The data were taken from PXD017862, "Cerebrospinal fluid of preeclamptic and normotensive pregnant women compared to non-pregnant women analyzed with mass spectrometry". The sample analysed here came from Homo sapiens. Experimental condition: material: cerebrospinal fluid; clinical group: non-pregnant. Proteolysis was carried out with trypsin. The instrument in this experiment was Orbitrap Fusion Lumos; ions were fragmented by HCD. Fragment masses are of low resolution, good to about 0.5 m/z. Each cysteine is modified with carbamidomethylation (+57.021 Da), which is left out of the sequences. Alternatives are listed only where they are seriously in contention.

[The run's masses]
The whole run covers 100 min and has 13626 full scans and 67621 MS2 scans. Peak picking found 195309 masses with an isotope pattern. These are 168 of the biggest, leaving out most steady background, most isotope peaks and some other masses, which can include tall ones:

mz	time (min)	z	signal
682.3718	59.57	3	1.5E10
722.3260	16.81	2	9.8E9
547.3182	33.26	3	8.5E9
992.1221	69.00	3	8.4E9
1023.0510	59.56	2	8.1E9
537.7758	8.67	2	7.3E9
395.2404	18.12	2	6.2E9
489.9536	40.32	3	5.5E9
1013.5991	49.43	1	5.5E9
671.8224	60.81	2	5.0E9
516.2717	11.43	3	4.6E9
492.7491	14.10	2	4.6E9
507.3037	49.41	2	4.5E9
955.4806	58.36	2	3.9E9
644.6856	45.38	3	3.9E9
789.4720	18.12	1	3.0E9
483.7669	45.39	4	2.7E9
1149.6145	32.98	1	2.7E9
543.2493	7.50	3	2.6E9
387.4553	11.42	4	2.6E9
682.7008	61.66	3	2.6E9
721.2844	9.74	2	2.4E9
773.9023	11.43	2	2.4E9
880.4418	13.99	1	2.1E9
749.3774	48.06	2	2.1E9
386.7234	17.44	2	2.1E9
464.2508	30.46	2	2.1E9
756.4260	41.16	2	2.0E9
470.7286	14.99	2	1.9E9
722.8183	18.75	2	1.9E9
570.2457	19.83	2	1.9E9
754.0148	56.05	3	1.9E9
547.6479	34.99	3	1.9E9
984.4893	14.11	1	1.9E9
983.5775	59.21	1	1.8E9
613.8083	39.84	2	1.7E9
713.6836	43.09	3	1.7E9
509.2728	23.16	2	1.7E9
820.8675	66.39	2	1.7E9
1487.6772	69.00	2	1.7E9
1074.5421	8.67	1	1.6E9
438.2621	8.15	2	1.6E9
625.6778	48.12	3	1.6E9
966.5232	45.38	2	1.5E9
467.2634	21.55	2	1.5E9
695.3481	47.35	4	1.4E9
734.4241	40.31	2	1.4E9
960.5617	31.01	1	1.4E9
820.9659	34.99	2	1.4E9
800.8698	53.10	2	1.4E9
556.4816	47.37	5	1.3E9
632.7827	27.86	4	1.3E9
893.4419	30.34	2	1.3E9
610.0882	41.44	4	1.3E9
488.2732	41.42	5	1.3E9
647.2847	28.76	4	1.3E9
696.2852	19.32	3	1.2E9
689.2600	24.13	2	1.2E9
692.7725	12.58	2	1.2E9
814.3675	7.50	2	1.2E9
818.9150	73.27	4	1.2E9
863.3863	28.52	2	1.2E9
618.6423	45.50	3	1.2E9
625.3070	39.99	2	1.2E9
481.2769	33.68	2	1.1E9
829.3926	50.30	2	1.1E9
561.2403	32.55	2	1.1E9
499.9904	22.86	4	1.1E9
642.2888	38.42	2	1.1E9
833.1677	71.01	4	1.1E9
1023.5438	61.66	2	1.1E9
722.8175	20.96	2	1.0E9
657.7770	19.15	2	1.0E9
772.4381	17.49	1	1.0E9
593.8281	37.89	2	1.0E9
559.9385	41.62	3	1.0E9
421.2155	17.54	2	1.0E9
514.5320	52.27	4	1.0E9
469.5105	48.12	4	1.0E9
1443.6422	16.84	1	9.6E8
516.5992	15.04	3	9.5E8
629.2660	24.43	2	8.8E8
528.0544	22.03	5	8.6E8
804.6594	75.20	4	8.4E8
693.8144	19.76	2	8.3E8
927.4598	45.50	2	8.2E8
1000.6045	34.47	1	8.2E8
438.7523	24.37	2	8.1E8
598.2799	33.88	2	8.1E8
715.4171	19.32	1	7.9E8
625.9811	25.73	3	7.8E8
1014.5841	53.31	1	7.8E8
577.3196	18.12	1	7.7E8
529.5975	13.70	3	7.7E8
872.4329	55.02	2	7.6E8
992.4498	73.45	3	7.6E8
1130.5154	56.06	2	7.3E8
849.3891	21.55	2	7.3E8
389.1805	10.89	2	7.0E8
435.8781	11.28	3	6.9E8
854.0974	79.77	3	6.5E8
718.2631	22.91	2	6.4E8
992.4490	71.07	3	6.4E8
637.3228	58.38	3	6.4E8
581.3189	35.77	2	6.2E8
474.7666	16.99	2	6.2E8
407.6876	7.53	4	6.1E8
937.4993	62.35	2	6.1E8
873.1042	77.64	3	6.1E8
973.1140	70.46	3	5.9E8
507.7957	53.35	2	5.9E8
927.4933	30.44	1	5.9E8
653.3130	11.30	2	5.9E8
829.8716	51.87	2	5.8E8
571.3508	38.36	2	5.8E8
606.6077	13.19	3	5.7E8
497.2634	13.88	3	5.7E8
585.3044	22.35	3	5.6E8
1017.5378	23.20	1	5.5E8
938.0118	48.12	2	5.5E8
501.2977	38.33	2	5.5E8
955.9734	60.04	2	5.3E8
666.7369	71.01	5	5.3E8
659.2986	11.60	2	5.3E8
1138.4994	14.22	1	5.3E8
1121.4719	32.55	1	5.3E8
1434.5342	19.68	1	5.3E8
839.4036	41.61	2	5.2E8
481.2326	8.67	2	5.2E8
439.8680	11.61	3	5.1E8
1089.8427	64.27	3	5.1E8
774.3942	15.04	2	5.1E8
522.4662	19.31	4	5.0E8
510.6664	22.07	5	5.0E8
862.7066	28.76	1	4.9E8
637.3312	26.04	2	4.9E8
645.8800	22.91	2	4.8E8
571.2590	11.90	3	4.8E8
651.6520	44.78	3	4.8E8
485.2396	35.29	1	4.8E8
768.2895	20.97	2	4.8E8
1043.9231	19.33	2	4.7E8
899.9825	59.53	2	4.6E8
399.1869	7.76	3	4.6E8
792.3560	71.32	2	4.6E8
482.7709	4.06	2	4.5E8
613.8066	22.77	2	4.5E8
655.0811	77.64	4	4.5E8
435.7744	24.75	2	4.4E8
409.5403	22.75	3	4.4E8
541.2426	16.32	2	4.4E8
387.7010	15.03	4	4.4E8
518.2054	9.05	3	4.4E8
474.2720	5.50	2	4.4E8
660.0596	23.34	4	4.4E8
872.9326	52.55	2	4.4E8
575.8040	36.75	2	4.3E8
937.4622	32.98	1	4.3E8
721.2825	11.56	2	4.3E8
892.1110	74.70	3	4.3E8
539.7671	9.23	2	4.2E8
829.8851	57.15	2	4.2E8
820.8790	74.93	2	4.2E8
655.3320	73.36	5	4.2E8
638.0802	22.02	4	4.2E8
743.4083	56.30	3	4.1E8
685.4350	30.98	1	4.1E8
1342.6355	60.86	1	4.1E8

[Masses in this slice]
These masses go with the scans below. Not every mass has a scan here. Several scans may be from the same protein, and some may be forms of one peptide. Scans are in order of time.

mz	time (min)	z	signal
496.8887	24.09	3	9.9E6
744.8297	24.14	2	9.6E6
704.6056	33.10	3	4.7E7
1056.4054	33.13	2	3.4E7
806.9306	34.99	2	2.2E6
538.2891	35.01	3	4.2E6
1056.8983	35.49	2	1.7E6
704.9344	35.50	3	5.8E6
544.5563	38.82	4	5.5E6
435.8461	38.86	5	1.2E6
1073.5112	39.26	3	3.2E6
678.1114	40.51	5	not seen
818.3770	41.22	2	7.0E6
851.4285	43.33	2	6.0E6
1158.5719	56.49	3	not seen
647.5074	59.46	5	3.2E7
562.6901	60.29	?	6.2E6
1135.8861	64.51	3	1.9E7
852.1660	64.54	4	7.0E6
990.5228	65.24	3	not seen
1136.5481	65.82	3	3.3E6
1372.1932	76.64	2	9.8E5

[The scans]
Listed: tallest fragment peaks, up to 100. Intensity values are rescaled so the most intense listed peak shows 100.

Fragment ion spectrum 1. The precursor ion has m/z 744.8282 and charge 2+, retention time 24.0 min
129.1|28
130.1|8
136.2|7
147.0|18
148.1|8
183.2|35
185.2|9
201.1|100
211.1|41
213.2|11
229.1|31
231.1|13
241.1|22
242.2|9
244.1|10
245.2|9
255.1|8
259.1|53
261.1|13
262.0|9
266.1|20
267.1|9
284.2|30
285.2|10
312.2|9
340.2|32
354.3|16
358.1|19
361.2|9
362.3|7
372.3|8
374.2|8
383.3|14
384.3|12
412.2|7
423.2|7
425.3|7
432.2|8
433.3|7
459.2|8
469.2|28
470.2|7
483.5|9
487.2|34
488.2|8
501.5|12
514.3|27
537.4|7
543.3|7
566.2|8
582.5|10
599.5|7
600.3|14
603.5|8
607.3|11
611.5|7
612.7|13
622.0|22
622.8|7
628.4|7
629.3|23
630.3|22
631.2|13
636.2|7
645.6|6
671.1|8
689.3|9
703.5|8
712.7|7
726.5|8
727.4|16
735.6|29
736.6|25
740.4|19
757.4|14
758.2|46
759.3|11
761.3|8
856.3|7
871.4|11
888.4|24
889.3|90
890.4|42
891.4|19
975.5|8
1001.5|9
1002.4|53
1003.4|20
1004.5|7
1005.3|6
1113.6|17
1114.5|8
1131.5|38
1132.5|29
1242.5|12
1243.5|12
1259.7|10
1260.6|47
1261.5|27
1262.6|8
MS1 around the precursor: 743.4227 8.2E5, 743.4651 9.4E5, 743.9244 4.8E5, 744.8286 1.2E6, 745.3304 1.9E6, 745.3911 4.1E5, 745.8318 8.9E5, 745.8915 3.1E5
ID: EVEELMEDTQ(deam)HK
Confidence in the match: fairly high, 85%
Not ruled out: something else (very low, 15%)
Peaks accounted for:
| m/z | ion |
|---|---|
| 201.1 | a2 |
| 889.3 | y7 |
| 1002.4 | y8 |
| 1260.6 | y10 |
| 758.2 | y6 |
| 890.4 | y7 isotope |
| 211.1 | b2-H2O |
| 1131.5 | y9 |
| 487.2 | b4 |
| 340.2 | b3-H2O |
| 229.1 | b2 |
| 284.2 | y2 |
| 1132.5 | y9 isotope |
| 469.2 | b4-H2O |
| 129.1 | y1-H2O |
| 514.3 | y4 |
| 1261.5 | y10 isotope |
| 629.3 | y5 |
| 1003.4 | y8 isotope |
| 266.1 | y2-H2O |
| 358.1 | b3 |
| 147.0 | y1 |
| 600.3 | b5 |
| 1242.5 | y10-H2O |
| 759.3 | y6 isotope |
| 488.2 | b4 isotope |
| 975.5 | b8 |
| 459.2 | a4 |
| 566.2 | y9^2+ |

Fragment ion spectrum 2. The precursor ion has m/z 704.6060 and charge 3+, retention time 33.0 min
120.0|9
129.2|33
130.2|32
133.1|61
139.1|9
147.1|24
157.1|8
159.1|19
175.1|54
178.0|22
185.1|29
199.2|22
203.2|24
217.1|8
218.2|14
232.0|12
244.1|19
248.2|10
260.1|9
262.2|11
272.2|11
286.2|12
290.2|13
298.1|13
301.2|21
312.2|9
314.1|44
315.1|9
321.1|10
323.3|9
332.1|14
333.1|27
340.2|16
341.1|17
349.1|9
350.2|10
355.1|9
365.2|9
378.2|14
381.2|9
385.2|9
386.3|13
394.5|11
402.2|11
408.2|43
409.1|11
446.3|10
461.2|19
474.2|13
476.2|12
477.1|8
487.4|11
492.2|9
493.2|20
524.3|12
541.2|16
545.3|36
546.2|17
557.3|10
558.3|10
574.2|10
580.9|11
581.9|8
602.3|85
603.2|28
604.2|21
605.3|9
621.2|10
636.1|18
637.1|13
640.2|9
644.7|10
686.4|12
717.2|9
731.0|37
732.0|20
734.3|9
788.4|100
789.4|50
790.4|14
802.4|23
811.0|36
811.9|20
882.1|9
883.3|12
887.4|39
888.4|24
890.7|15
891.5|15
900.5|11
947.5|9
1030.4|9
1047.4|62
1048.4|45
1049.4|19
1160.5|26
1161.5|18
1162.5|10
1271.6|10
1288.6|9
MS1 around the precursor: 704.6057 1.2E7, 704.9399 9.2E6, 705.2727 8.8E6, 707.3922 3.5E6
ID: DSECCGDQLCVWGHCTK
Confidence in the match: high, 99%
Peaks accounted for:
| m/z | ion |
|---|---|
| 788.4 | y6 |
| 602.3 | y5 |
| 1047.4 | y8 |
| 175.1 | a2 |
| 789.4 | y6 isotope |
| 1048.4 | y8 isotope |
| 314.1 | b3-H2O |
| 408.2 | y3 |
| 887.4 | y7 |
| 731.0 | y12^2+ |
| 811.0 | y13^2+ |
| 545.3 | y4 |
| 185.1 | b2-H2O |
| 603.2 | y5 isotope |
| 1160.5 | y9 |
| 147.1 | y1 |
| 888.4 | y7 isotope |
| 203.2 | b2 |
| 159.1 | immonium W |
| 1161.5 | y9 isotope |
| 546.2 | y4 isotope |
| 332.1 | b3 |
| 524.3 | y8^2+ or b9-H2O^2+ |
| 580.9 | y9^2+ |
| 409.1 | y3 isotope |
| 248.2 | y2 |
| 644.7 | y10^2+ |
| 1288.6 | y10 |
| 492.2 | b4 |

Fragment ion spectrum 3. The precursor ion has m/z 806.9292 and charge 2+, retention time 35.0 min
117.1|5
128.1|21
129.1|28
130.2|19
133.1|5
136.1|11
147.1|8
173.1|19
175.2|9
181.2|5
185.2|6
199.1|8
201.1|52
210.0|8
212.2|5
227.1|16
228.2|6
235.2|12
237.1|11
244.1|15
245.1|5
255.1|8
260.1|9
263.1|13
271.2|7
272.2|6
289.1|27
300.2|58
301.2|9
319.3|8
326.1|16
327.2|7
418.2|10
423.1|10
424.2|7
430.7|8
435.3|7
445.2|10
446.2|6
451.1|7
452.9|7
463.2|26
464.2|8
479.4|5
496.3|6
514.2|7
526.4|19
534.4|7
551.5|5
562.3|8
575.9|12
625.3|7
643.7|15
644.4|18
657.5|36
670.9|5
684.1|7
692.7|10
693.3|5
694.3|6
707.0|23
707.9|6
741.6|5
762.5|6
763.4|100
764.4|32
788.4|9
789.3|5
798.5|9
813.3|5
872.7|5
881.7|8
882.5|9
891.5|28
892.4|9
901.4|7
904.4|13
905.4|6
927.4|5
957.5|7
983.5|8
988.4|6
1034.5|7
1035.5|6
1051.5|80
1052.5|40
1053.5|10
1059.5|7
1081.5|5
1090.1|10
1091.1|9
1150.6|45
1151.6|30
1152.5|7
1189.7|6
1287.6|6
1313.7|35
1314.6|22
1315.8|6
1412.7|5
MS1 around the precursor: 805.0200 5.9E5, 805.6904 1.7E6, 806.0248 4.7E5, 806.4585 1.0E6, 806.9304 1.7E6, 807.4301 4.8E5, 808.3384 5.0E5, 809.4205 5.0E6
ID: SLVYVCKPTFVGSR
Confidence in the match: high, 99%
Peaks accounted for:
| m/z | ion |
|---|---|
| 763.4 | y7 |
| 1051.5 | y9 |
| 300.2 | b3 |
| 201.1 | b2 |
| 1150.6 | y10 |
| 1052.5 | y9 isotope |
| 657.5 | y11^2+ |
| 1313.7 | y11 |
| 764.4 | y7 isotope |
| 1151.6 | y10 isotope |
| 891.5 | y8 |
| 463.2 | b4 |
| 707.0 | y12^2+ |
| 1314.6 | y11 isotope |
| 526.4 | y9^2+ |
| 173.1 | a2 |
| 244.1 | y2-H2O |
| 575.9 | y10^2+ |
| 136.1 | immonium Y |
| 418.2 | y4 |
| 445.2 | b4-H2O |
| 892.4 | y8 isotope |
| 175.2 | y1 |
| 464.2 | b4 isotope |
| 319.3 | y3 |
| 562.3 | b5 |
| 534.4 | a5 |
| 435.3 | a4 |
| 1034.5 | y9-NH3 |
| 694.3 | a6 |
| 1412.7 | y12 |

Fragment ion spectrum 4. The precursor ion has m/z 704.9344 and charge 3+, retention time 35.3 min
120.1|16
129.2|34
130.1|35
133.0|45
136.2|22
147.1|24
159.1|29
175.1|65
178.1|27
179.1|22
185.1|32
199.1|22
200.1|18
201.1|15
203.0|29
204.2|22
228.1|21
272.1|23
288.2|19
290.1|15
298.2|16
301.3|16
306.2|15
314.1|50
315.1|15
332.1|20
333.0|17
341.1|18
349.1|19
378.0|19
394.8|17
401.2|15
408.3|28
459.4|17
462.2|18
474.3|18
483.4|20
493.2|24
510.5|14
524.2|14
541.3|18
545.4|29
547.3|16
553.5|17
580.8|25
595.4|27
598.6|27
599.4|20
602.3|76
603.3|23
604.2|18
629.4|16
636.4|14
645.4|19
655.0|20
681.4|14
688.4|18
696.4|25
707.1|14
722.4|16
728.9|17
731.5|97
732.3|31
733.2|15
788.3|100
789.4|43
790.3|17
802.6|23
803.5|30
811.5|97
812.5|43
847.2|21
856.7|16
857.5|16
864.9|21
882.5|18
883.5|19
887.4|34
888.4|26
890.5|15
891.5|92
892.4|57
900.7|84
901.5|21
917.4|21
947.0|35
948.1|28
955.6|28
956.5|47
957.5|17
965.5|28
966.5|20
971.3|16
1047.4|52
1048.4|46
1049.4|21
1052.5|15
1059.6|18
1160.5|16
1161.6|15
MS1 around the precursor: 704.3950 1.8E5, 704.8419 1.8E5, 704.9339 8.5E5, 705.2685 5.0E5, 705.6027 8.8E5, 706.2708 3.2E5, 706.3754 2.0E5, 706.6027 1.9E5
Against scan 2, the neutral mass is about 0.99 Da heavier. The peaks in common include scan 2's y5, y6, y7, y8, y9, y9^2+, y12^2+ and y13^2+.
ID: DSECCGDQ(deam)LCVWGHCTK
Confidence in the match: high, 98%
Peaks accounted for:
| m/z | ion |
|---|---|
| 788.3 | y6 |
| 811.5 | y13^2+ |
| 731.5 | y12^2+ |
| 891.5 | y14^2+ |
| 602.3 | y5 |
| 175.1 | a2 |
| 1047.4 | y8 |
| 789.4 | y6 isotope |
| 130.1 | y1-NH3 |
| 887.4 | y7 |
| 129.2 | y1-H2O |
| 159.1 | immonium W |
| 203.0 | b2 |
| 545.4 | y4 |
| 408.3 | y3 |
| 580.8 | y9^2+ |
| 147.1 | y1 |
| 603.3 | y5 isotope |
| 332.1 | b3 |
| 645.4 | y10^2+ |
| 394.8 | y6^2+ |
| 1160.5 | y9 |
| 524.2 | y8^2+ |

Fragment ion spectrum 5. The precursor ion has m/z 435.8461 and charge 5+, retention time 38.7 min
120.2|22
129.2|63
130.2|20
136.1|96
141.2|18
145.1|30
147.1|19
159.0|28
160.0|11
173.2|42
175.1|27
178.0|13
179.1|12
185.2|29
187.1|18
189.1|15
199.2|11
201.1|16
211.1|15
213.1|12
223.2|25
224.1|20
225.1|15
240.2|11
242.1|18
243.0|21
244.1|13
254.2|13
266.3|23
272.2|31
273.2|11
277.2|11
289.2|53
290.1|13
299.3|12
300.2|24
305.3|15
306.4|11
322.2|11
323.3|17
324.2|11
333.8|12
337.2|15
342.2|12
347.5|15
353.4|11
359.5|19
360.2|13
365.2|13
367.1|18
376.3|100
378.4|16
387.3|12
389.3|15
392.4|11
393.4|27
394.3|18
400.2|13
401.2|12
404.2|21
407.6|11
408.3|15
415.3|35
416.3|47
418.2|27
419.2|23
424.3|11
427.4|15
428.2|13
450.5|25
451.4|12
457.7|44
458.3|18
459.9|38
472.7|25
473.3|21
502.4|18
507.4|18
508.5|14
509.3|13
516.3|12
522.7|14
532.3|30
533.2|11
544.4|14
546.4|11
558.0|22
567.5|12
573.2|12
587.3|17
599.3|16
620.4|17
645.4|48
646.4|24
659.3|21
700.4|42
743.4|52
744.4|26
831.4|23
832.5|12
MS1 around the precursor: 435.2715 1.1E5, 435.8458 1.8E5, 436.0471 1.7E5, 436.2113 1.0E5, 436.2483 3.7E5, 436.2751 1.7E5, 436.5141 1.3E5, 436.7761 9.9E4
ID: VKHDHTLSLTVLWLKDNR
Confidence in the match: high, 99%
Peaks accounted for:
| m/z | ion |
|---|---|
| 289.2 | y2 |
| 645.4 | y5 |
| 416.3 | b7^2+ or y6^2+ |
| 700.4 | b6-H2O |
| 459.9 | b8^2+ |
| 145.1 | y2^2+ |
| 532.3 | y4 |
| 159.0 | immonium W |
| 175.1 | y1 |
| 646.4 | y5 isotope |
| 831.4 | y6 or b7 |
| 404.2 | y3 |
| 365.2 | b3 |
| 516.3 | b9^2+ |
| 533.2 | y4 isotope |

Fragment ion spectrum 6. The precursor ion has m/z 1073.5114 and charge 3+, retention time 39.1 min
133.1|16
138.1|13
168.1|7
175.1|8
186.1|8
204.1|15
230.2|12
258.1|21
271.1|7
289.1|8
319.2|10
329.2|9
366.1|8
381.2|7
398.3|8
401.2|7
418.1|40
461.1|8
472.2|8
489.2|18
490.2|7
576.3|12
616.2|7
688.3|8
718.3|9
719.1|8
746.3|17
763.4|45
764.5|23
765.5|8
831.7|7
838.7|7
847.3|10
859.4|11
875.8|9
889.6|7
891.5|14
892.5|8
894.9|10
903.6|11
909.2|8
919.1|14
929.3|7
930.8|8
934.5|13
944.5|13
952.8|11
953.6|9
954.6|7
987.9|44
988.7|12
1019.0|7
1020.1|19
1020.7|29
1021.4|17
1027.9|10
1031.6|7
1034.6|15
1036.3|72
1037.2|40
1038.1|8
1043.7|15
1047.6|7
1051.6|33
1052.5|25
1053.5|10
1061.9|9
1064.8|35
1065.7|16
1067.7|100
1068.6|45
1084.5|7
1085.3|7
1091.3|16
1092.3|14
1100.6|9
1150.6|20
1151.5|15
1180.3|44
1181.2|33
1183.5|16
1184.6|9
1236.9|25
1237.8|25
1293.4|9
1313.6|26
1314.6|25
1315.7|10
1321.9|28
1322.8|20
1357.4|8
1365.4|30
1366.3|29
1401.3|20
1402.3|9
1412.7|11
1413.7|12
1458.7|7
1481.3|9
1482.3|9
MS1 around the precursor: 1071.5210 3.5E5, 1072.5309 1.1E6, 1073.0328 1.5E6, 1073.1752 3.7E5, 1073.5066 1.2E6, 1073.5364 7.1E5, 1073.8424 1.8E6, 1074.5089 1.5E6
ID: CPCASGLLCQPHSHSLVYVCKPTFVGSR via the M+1 peak
Confidence in the match: medium, 70%
Not ruled out: CPCASGLLCQ(deam)PHSHSLVYVCKPTFVGSR (very low, 10%); something else (very low, 20%)
Peaks accounted for, assuming the first:
| m/z | ion |
|---|---|
| 1036.3 | y18^2+ |
| 763.4 | y7 |
| 1180.3 | y20^2+ |
| 987.9 | y17^2+ or y26^3+ |
| 418.1 | b3 |
| 1051.6 | y9 |
| 1365.4 | y24^2+ |
| 1321.9 | y23^2+ |
| 1313.6 | y11 |
| 1314.6 | y11 isotope |
| 1236.9 | y21^2+ |
| 1052.5 | y9 isotope |
| 764.5 | y7 isotope |
| 258.1 | b2 |
| 1150.6 | y10 |
| 1020.1 | y27^3+ |
| 489.2 | b4 |
| 746.3 | b7 |
| 133.1 | a1 |
| 1151.5 | y10 isotope |
| 1034.6 | b18^2+ |
| 919.1 | y16^2+ |
| 891.5 | y8 |
| 934.5 | y25^3+ or b24^3+ |
| 230.2 | a2 |
| 1413.7 | y12 isotope |
| 576.3 | b5 |
| 903.6 | b16^2+ |
| 1412.7 | y12 |
| 859.4 | b8 |
| 319.2 | y3 |
| 1293.4 | y22^2+ |
| 175.1 | y1 |
| 892.5 | y8 isotope |
| 472.2 | b4-NH3 |
| 461.1 | a4 |
| 1084.5 | b19^2+ |
| 490.2 | b4 isotope |

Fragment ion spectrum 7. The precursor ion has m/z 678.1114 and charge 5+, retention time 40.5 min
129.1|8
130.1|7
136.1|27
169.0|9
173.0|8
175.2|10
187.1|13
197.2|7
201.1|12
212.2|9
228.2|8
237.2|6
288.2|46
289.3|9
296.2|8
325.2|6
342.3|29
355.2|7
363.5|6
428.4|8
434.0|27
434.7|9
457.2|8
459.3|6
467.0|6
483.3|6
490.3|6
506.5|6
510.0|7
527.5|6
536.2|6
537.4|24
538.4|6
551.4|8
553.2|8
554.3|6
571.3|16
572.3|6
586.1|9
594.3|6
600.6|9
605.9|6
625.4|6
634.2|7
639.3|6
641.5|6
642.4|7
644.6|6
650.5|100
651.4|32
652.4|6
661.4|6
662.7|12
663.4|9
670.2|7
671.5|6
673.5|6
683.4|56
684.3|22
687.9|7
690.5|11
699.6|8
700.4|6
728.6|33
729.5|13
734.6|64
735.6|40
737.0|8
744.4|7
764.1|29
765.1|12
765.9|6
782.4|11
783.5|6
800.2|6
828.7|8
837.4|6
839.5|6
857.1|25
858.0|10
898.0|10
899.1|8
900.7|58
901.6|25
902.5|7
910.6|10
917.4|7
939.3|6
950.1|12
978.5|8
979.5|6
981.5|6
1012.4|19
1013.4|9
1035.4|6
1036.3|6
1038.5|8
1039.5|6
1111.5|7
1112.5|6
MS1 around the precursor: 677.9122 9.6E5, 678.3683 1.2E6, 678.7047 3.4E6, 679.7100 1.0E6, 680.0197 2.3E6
ID: NPDEDPRGPWCYVSGEAGVPEKRPCEDLR via the M+1 peak
Confidence in the match: fairly high, 85%
Not ruled out: something else (very low, 15%)
Peaks accounted for:
| m/z | ion |
|---|---|
| 650.5 | y10^2+ |
| 900.7 | y16^2+ |
| 288.2 | y2 |
| 728.6 | y12^2+ |
| 764.1 | y13^2+ |
| 136.1 | immonium Y |
| 857.1 | y15^2+ or b15-H2O^2+ |
| 537.4 | y8^2+ |
| 571.3 | b5 |
| 950.1 | y17^2+ |
| 175.2 | y1 |
| 212.2 | b2 |
| 828.7 | y14^2+ or b14-H2O^2+ |
| 978.5 | b9 |
| 553.2 | b5-H2O |
| 1111.5 | y19^2+ |
| 572.3 | b5 isotope |
| 837.4 | b14^2+ |
| 979.5 | b9 isotope |

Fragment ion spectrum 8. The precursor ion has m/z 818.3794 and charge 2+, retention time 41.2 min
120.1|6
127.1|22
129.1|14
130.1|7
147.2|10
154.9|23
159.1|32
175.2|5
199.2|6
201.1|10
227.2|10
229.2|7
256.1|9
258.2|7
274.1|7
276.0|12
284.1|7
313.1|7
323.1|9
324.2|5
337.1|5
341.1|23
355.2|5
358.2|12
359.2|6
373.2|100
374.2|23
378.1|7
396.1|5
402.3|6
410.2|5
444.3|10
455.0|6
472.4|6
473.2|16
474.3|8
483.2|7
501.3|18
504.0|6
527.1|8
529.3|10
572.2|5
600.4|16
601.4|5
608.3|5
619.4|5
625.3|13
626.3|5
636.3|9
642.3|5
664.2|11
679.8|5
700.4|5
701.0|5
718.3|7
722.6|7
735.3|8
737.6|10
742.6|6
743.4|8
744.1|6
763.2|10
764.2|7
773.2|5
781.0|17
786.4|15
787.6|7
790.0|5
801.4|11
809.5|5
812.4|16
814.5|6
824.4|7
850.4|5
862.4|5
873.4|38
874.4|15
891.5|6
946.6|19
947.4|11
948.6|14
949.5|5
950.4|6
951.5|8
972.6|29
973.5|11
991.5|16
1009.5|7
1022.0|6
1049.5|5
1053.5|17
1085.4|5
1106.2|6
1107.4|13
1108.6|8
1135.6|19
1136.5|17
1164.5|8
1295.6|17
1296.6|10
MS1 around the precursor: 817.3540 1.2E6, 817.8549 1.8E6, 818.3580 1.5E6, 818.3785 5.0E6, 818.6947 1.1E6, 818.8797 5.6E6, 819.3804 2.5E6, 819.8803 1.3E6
ID: GPWCYVSGEAGVPEK
Confidence in the match: high, 99%
Peaks accounted for:
| m/z | ion |
|---|---|
| 373.2 | y3 |
| 873.4 | y9 |
| 159.1 | immonium W |
| 972.6 | y10 |
| 341.1 | b3 |
| 374.2 | y3 isotope |
| 154.9 | b2 |
| 127.1 | a2 |
| 1135.6 | y11 |
| 501.3 | b4 |
| 781.0 | y14-H2O^2+ |
| 1295.6 | y12 |
| 600.4 | y6 |
| 473.2 | a4 |
| 874.4 | y9 isotope |
| 786.4 | y8 |
| 129.1 | y1-H2O |
| 1107.4 | b10 |
| 276.0 | y2 |
| 664.2 | b5 |
| 973.5 | y10 isotope |
| 763.2 | b6 |
| 147.2 | y1 |
| 529.3 | y5 |
| 1296.6 | y12 isotope |
| 323.1 | b3-H2O |
| 636.3 | a5 |
| 1164.5 | b11 |
| 735.3 | a6 |
| 258.2 | y2-H2O |
| 483.2 | b4-H2O |
| 313.1 | a3 |
| 472.4 | y4 |
| 601.4 | y6 isotope |
| 850.4 | b7 |
| 355.2 | y3-H2O |
| 809.5 | precursor-H2O^2+ |
| 790.0 | y14^2+ |

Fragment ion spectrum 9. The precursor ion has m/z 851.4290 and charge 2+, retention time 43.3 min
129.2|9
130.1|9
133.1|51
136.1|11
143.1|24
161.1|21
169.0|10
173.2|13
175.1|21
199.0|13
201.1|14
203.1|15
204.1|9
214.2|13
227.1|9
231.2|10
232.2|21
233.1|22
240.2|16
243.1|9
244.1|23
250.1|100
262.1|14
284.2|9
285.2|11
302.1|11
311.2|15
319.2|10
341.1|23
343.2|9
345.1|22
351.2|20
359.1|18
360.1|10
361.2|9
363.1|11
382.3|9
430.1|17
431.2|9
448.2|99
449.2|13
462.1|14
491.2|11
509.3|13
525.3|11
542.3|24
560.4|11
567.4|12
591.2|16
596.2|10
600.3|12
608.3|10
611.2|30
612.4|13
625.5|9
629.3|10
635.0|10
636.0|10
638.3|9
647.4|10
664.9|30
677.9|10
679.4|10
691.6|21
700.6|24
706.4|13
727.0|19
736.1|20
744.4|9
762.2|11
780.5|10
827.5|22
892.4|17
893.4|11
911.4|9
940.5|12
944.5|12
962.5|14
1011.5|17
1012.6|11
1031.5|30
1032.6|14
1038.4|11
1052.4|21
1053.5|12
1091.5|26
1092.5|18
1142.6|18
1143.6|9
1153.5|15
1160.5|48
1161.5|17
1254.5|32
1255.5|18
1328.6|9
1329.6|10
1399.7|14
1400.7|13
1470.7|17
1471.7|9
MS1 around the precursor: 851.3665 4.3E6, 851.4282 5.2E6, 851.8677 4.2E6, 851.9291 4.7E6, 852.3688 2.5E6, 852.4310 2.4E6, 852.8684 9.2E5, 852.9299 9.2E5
ID: SLTEEMALREPAAAAAA
Confidence in the match: high, 99%
Peaks accounted for:
| m/z | ion |
|---|---|
| 1160.5 | b10 |
| 1254.5 | y13-NH3 |
| 1031.5 | b9 |
| 143.1 | y2-H2O |
| 542.3 | y7 or b5-H2O |
| 827.5 | y9 |
| 232.2 | y3 |
| 161.1 | y2 |
| 1255.5 | y13-NH3 isotope |
| 1142.6 | y12 or b10-H2O |
| 1470.7 | b14 |
| 1161.5 | b10 isotope |
| 1011.5 | y11 |
| 1032.6 | b9 isotope |
| 201.1 | b2 |
| 1399.7 | b13 |
| 173.2 | a2 |
| 1400.7 | y14 |
| 940.5 | y10 |
| 1012.6 | y11 isotope |
| 560.4 | b5 |
| 302.1 | b3 |
| 762.2 | b7 |
| 1329.6 | b12 isotope |
| 284.2 | b3-H2O |
| 431.2 | b4 |
| 1328.6 | b12 |
| 1471.7 | b14 isotope |

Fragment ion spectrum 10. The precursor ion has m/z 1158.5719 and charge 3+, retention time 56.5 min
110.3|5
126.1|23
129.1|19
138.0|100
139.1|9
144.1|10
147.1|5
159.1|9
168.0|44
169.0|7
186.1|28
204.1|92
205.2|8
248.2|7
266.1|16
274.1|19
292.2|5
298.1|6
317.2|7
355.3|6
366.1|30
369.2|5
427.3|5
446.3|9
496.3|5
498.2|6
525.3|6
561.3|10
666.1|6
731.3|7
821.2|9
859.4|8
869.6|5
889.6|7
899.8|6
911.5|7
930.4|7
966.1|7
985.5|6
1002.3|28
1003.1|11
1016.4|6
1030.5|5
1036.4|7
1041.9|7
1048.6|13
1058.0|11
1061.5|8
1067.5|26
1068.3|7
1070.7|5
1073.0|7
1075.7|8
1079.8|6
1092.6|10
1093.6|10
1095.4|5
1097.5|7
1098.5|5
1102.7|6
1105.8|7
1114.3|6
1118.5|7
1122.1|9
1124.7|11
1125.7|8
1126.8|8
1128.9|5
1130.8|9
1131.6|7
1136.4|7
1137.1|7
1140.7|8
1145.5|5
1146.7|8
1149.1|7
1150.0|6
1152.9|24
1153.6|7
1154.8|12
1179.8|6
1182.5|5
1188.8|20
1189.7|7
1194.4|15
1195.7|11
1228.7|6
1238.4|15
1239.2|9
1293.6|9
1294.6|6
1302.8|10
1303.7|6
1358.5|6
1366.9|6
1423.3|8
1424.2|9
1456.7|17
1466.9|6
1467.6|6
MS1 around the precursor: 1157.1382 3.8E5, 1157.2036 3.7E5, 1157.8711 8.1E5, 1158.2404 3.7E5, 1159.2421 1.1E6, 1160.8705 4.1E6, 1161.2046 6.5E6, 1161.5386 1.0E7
ID: WSGPLSLQEVDEQPQ(deam)HPLHVTYAGAAVDELGK via the M+1 peak
Confidence in the match: low, 55%
Not ruled out: WSGPLSLQEVDEQ(deam)PQHPLHVTYAGAAVDELGK via the M+1 peak (very low, 30%)
Peaks accounted for, assuming the first:
| m/z | ion |
|---|---|
| 138.0 | b2^2+ |
| 204.1 | y2 |
| 366.1 | y7^2+ |
| 1002.3 | y19^2+ |
| 186.1 | y2-H2O |
| 1067.5 | y30^3+ |
| 1188.8 | y22^2+ |
| 129.1 | y1-H2O |
| 274.1 | b2 |
| 1456.7 | b27^2+ |
| 1238.4 | y23^2+ |
| 1194.4 | y12 or b11-H2O |
| 1048.6 | y29^3+ |
| 1093.6 | y11 |
| 1302.8 | y24^2+ |
| 561.3 | y5 |
| 821.2 | y16^2+ |
| 1293.6 | y13 |
| 446.3 | y4 |
| 1122.1 | y21-H2O^2+ |
| 1423.3 | y26^2+ |
| 859.4 | y9 |
| 930.4 | y10 |
| 731.3 | y7 |
| 889.6 | y17^2+ |
| 317.2 | y3 |
| 1097.5 | b10 |
| 1366.9 | y25^2+ |
| 1294.6 | y13 isotope |
| 1466.9 | y27^2+ |
| 147.1 | y1 |
| 869.6 | b8 |
| 1098.5 | b10 isotope |

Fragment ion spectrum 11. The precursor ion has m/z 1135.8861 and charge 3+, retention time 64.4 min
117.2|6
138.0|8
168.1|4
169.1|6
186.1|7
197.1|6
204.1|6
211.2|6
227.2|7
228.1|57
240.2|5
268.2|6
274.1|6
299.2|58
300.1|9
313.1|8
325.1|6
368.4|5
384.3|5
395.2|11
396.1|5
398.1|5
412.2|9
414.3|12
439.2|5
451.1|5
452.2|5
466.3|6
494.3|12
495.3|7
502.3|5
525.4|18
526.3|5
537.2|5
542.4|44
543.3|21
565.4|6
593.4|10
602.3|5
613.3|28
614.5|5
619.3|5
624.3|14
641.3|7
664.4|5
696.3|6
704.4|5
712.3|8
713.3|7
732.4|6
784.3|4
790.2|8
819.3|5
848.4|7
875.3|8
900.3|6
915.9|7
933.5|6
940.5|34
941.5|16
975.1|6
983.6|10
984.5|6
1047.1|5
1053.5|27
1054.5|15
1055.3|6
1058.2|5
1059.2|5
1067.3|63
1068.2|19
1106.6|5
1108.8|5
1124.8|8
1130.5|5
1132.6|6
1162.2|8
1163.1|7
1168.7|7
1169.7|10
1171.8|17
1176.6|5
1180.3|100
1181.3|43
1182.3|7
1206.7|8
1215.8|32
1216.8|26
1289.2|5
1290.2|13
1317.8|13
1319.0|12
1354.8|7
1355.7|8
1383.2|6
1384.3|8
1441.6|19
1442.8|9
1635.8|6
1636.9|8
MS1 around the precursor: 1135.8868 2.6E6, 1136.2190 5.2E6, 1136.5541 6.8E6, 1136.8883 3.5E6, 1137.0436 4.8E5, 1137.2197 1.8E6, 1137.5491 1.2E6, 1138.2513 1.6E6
ID: VQALNDMGFAPEPAVVMGHSGEDLPMVAPGNVR
Confidence in the match: high, 99%
Peaks accounted for:
| m/z | ion |
|---|---|
| 1180.3 | y23^2+ |
| 1067.3 | y21^2+ |
| 299.2 | b3 |
| 228.1 | b2 |
| 542.4 | y5 |
| 940.5 | y9 |
| 1215.8 | y24^2+ |
| 613.3 | y6 |
| 1053.5 | y10 |
| 1441.6 | y14 or b14 |
| 941.5 | y9 isotope |
| 1054.5 | y10 isotope |
| 624.3 | b6-NH3 |
| 1317.8 | y26^2+ |
| 395.2 | b4-NH3 |
| 412.2 | b4 |
| 1206.7 | y24-H2O^2+ |
| 1354.8 | y13 |
| 641.3 | b6 |
| 1635.8 | y16 |
| 1383.2 | y27^2+ |
| 933.5 | y18^2+ |
| 211.2 | b2-NH3 |
| 274.1 | y2 |
| 1289.2 | y25^2+ |
| 614.5 | y6 isotope |

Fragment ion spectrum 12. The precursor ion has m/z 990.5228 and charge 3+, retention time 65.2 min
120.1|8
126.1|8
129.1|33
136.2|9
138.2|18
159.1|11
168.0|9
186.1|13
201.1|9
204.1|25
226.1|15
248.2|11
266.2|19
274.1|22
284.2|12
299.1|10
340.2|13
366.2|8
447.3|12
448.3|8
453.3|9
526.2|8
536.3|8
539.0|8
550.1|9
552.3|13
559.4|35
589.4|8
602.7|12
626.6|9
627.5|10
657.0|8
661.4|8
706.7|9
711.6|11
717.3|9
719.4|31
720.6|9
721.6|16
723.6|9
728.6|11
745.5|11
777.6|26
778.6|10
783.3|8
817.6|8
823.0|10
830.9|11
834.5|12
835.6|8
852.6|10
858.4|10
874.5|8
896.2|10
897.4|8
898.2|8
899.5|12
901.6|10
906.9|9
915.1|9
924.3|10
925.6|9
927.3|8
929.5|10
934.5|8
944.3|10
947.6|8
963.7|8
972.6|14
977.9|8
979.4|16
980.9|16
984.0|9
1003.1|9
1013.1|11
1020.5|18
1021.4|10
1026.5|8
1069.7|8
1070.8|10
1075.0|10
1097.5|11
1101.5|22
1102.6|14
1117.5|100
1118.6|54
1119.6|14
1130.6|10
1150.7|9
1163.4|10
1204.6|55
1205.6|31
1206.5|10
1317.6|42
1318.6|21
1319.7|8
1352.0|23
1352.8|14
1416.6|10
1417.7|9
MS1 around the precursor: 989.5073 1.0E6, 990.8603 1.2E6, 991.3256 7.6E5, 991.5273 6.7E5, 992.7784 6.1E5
ID: VKAAPYWITAPQNLVLSPGEDGTLICR
Confidence in the match: high, 99%
Peaks accounted for:
| m/z | ion |
|---|---|
| 1117.5 | y10 |
| 1204.6 | y11 |
| 1118.6 | y10 isotope |
| 1317.6 | y12 |
| 559.4 | y10^2+ |
| 1205.6 | y11 isotope |
| 719.4 | y6 |
| 777.6 | b14^2+ |
| 1101.5 | b10 |
| 1318.6 | y12 isotope |
| 1020.5 | y9 |
| 1102.6 | b10 isotope |
| 834.5 | y7 |
| 159.1 | immonium W |
| 901.6 | a8 |
| 299.1 | b3 |
| 1021.4 | y9 isotope |
| 1416.6 | y13 |
| 929.5 | b8 |
| 136.2 | immonium Y |
| 168.0 | y2^2+ |
| 720.6 | y6 isotope |
| 1417.7 | y13 isotope |
| 927.3 | b17^2+ |
| 835.6 | y7 isotope |
| 874.5 | b16-H2O^2+ |

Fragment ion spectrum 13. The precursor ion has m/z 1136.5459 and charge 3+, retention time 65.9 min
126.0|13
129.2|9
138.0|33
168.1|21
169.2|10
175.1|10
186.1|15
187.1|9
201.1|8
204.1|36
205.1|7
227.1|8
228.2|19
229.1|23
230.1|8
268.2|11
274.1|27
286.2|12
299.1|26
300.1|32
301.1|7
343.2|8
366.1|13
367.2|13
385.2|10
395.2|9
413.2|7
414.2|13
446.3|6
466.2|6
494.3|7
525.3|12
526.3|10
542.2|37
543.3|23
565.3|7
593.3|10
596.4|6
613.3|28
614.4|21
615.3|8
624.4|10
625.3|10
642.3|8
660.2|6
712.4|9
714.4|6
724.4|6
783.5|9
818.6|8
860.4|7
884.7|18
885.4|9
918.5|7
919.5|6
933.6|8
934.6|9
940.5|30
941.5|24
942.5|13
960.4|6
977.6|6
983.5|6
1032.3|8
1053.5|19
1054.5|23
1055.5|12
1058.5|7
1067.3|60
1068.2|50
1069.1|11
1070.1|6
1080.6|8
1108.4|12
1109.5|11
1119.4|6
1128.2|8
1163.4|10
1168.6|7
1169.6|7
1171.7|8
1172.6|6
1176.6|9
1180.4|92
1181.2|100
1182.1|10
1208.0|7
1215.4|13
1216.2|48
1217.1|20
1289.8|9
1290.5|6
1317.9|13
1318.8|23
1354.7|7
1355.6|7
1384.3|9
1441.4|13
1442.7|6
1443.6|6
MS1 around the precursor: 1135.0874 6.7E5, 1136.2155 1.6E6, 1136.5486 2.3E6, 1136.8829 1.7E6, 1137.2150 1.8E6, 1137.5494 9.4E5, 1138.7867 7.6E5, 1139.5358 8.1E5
Against scan 11, this peptide measures about 1.98 Da heavier. The peaks in common include that scan's y2, y21^2+, y23^2+ and y24^2+.
ID: VQ(deam)ALNDMGFAPEPAVVMGHSGEDLPMVAPGN(deam)VR
Confidence in the match: fairly high, 85%
Not ruled out: something else (very low, 15%)
Peaks accounted for:
| m/z | ion |
|---|---|
| 1180.4 | y23^2+ |
| 1067.3 | y21^2+ |
| 1216.2 | y24^2+ |
| 138.0 | y2^2+ |
| 300.1 | b3 |
| 274.1 | y2 |
| 941.5 | y9 |
| 543.3 | y5 |
| 1054.5 | y10 |
| 229.1 | b2 |
| 884.7 | y17^2+ |
| 942.5 | y9 isotope |
| 1441.4 | y28^2+ |
| 175.1 | y1 |
| 385.2 | a4 |
| 624.4 | b6-H2O |
| 395.2 | b4-H2O |
| 1289.8 | y25^2+ |
| 1171.7 | y23-H2O^2+ |
| 201.1 | a2 |
| 642.3 | b6 |
| 1058.5 | y21-H2O^2+ |
| 1169.6 | y11 |
| 1168.6 | b23-H2O^2+ |
| 413.2 | b4 |
| 960.4 | b9-NH3 |
| 446.3 | y4 |

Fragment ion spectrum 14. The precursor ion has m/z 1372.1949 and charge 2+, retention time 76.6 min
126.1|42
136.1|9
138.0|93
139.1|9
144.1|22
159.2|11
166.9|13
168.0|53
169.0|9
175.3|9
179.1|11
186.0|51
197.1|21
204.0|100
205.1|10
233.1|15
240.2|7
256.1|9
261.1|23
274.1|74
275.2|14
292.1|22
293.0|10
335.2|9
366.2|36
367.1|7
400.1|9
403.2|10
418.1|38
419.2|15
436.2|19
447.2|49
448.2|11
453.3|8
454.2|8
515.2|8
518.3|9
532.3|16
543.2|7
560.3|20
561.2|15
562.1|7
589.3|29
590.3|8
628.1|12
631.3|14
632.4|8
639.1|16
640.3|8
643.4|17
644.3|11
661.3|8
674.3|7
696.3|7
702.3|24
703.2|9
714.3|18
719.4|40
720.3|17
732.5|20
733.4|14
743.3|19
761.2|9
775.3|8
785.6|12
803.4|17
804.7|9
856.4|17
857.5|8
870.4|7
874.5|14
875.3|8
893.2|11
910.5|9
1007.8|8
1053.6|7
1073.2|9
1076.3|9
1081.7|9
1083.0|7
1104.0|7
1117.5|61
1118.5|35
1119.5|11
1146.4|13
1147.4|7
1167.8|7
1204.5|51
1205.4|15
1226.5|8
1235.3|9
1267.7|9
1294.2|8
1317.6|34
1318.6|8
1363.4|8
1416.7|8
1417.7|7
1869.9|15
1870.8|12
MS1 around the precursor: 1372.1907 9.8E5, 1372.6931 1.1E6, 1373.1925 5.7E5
ID: AAPYWITAPQN(deam)LVLSPGEDGTLICR
Confidence in the match: very low, 20%
Not ruled out: AAPYWITAPQ(deam)NLVLSPGEDGTLICR (very low, 15%); something else (medium, 65%)
Peaks accounted for, assuming the first:
| m/z | ion |
|---|---|
| 1117.5 | y10 |
| 1204.5 | y11 |
| 719.4 | y6 |
| 1118.5 | y10 isotope |
| 1317.6 | y12 |
| 589.3 | b5 |
| 702.3 | b6 |
| 803.4 | b7 |
| 720.3 | y6 isotope |
| 856.4 | b8-H2O |
| 1205.4 | y11 isotope |
| 1869.9 | y17 |
| 874.5 | b8 |
| 1870.8 | y17 isotope |
| 448.2 | y3 |
| 159.2 | immonium W |
| 403.2 | b4 |
| 703.2 | b6 isotope |
| 335.2 | y2 |
| 136.1 | immonium Y |
| 590.3 | b5 isotope |
| 1318.6 | y12 isotope |
| 775.3 | a7 |
| 857.5 | b8-H2O isotope |
| 1416.7 | y13 |
| 1363.4 | precursor-H2O^2+ |
| 543.2 | y4-H2O |
| 674.3 | a6 |
| 1417.7 | y13 isotope |
| 240.2 | b3 |

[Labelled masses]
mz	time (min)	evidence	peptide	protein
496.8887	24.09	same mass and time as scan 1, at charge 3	EVEELMEDTQ(deam)HK	DKK3
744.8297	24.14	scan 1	EVEELMEDTQ(deam)HK	DKK3
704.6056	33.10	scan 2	DSECCGDQLCVWGHCTK	DKK3
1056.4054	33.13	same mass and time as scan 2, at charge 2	DSECCGDQLCVWGHCTK	DKK3
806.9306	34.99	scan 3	SLVYVCKPTFVGSR	DKK3
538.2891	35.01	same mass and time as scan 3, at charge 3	SLVYVCKPTFVGSR	DKK3
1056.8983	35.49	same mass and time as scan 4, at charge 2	DSECCGDQ(deam)LCVWGHCTK	DKK3
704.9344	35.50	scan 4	DSECCGDQ(deam)LCVWGHCTK	DKK3
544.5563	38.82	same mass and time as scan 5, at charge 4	VKHDHTLSLTVLWLKDNR	NRCAM
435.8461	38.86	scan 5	VKHDHTLSLTVLWLKDNR	NRCAM
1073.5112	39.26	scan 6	CPCASGLLCQPHSHSLVYVCKPTFVGSR via the M+1 peak (uncertain)	DKK3
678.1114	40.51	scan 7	NPDEDPRGPWCYVSGEAGVPEKRPCEDLR via the M+1 peak	PIK3IP1
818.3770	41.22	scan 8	GPWCYVSGEAGVPEK	PIK3IP1
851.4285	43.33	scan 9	SLTEEMALREPAAAAAA	DKK3
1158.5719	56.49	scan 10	WSGPLSLQEVDEQPQ(deam)HPLHVTYAGAAVDELGK via the M+1 peak (uncertain)	PEBP1
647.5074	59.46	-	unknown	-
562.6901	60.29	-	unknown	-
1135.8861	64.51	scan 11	VQALNDMGFAPEPAVVMGHSGEDLPMVAPGNVR	NRCAM
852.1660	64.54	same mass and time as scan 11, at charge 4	VQALNDMGFAPEPAVVMGHSGEDLPMVAPGNVR	NRCAM
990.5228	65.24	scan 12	VKAAPYWITAPQNLVLSPGEDGTLICR	NRCAM
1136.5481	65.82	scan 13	VQ(deam)ALNDMGFAPEPAVVMGHSGEDLPMVAPGN(deam)VR	NRCAM
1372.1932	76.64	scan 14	AAPYWITAPQN(deam)LVLSPGEDGTLICR (only a guess)	NRCAM, if the peptide is right

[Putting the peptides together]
- Scans 1, 2, 3, 4, 6 and 9: 5 peptides of Dickkopf-related protein 3 (DKK3, Q9UBP4). These scans cover residues 53-64, 181-197, 265-292 and 327-343 of its 350 residues.
- Scans 5, 11, 12 and 13: 3 peptides of Neuronal cell adhesion molecule (NRCAM, Q92823). These scans cover residues 357-383, 569-586 and 821-853 of its 1304 residues. Scan 14 may belong here too.
- Scans 7 and 8: 2 peptides of Phosphoinositide-3-kinase-interacting protein 1 (PIK3IP1, Q96FE7). These scans cover residues 72-100 of its 263 residues.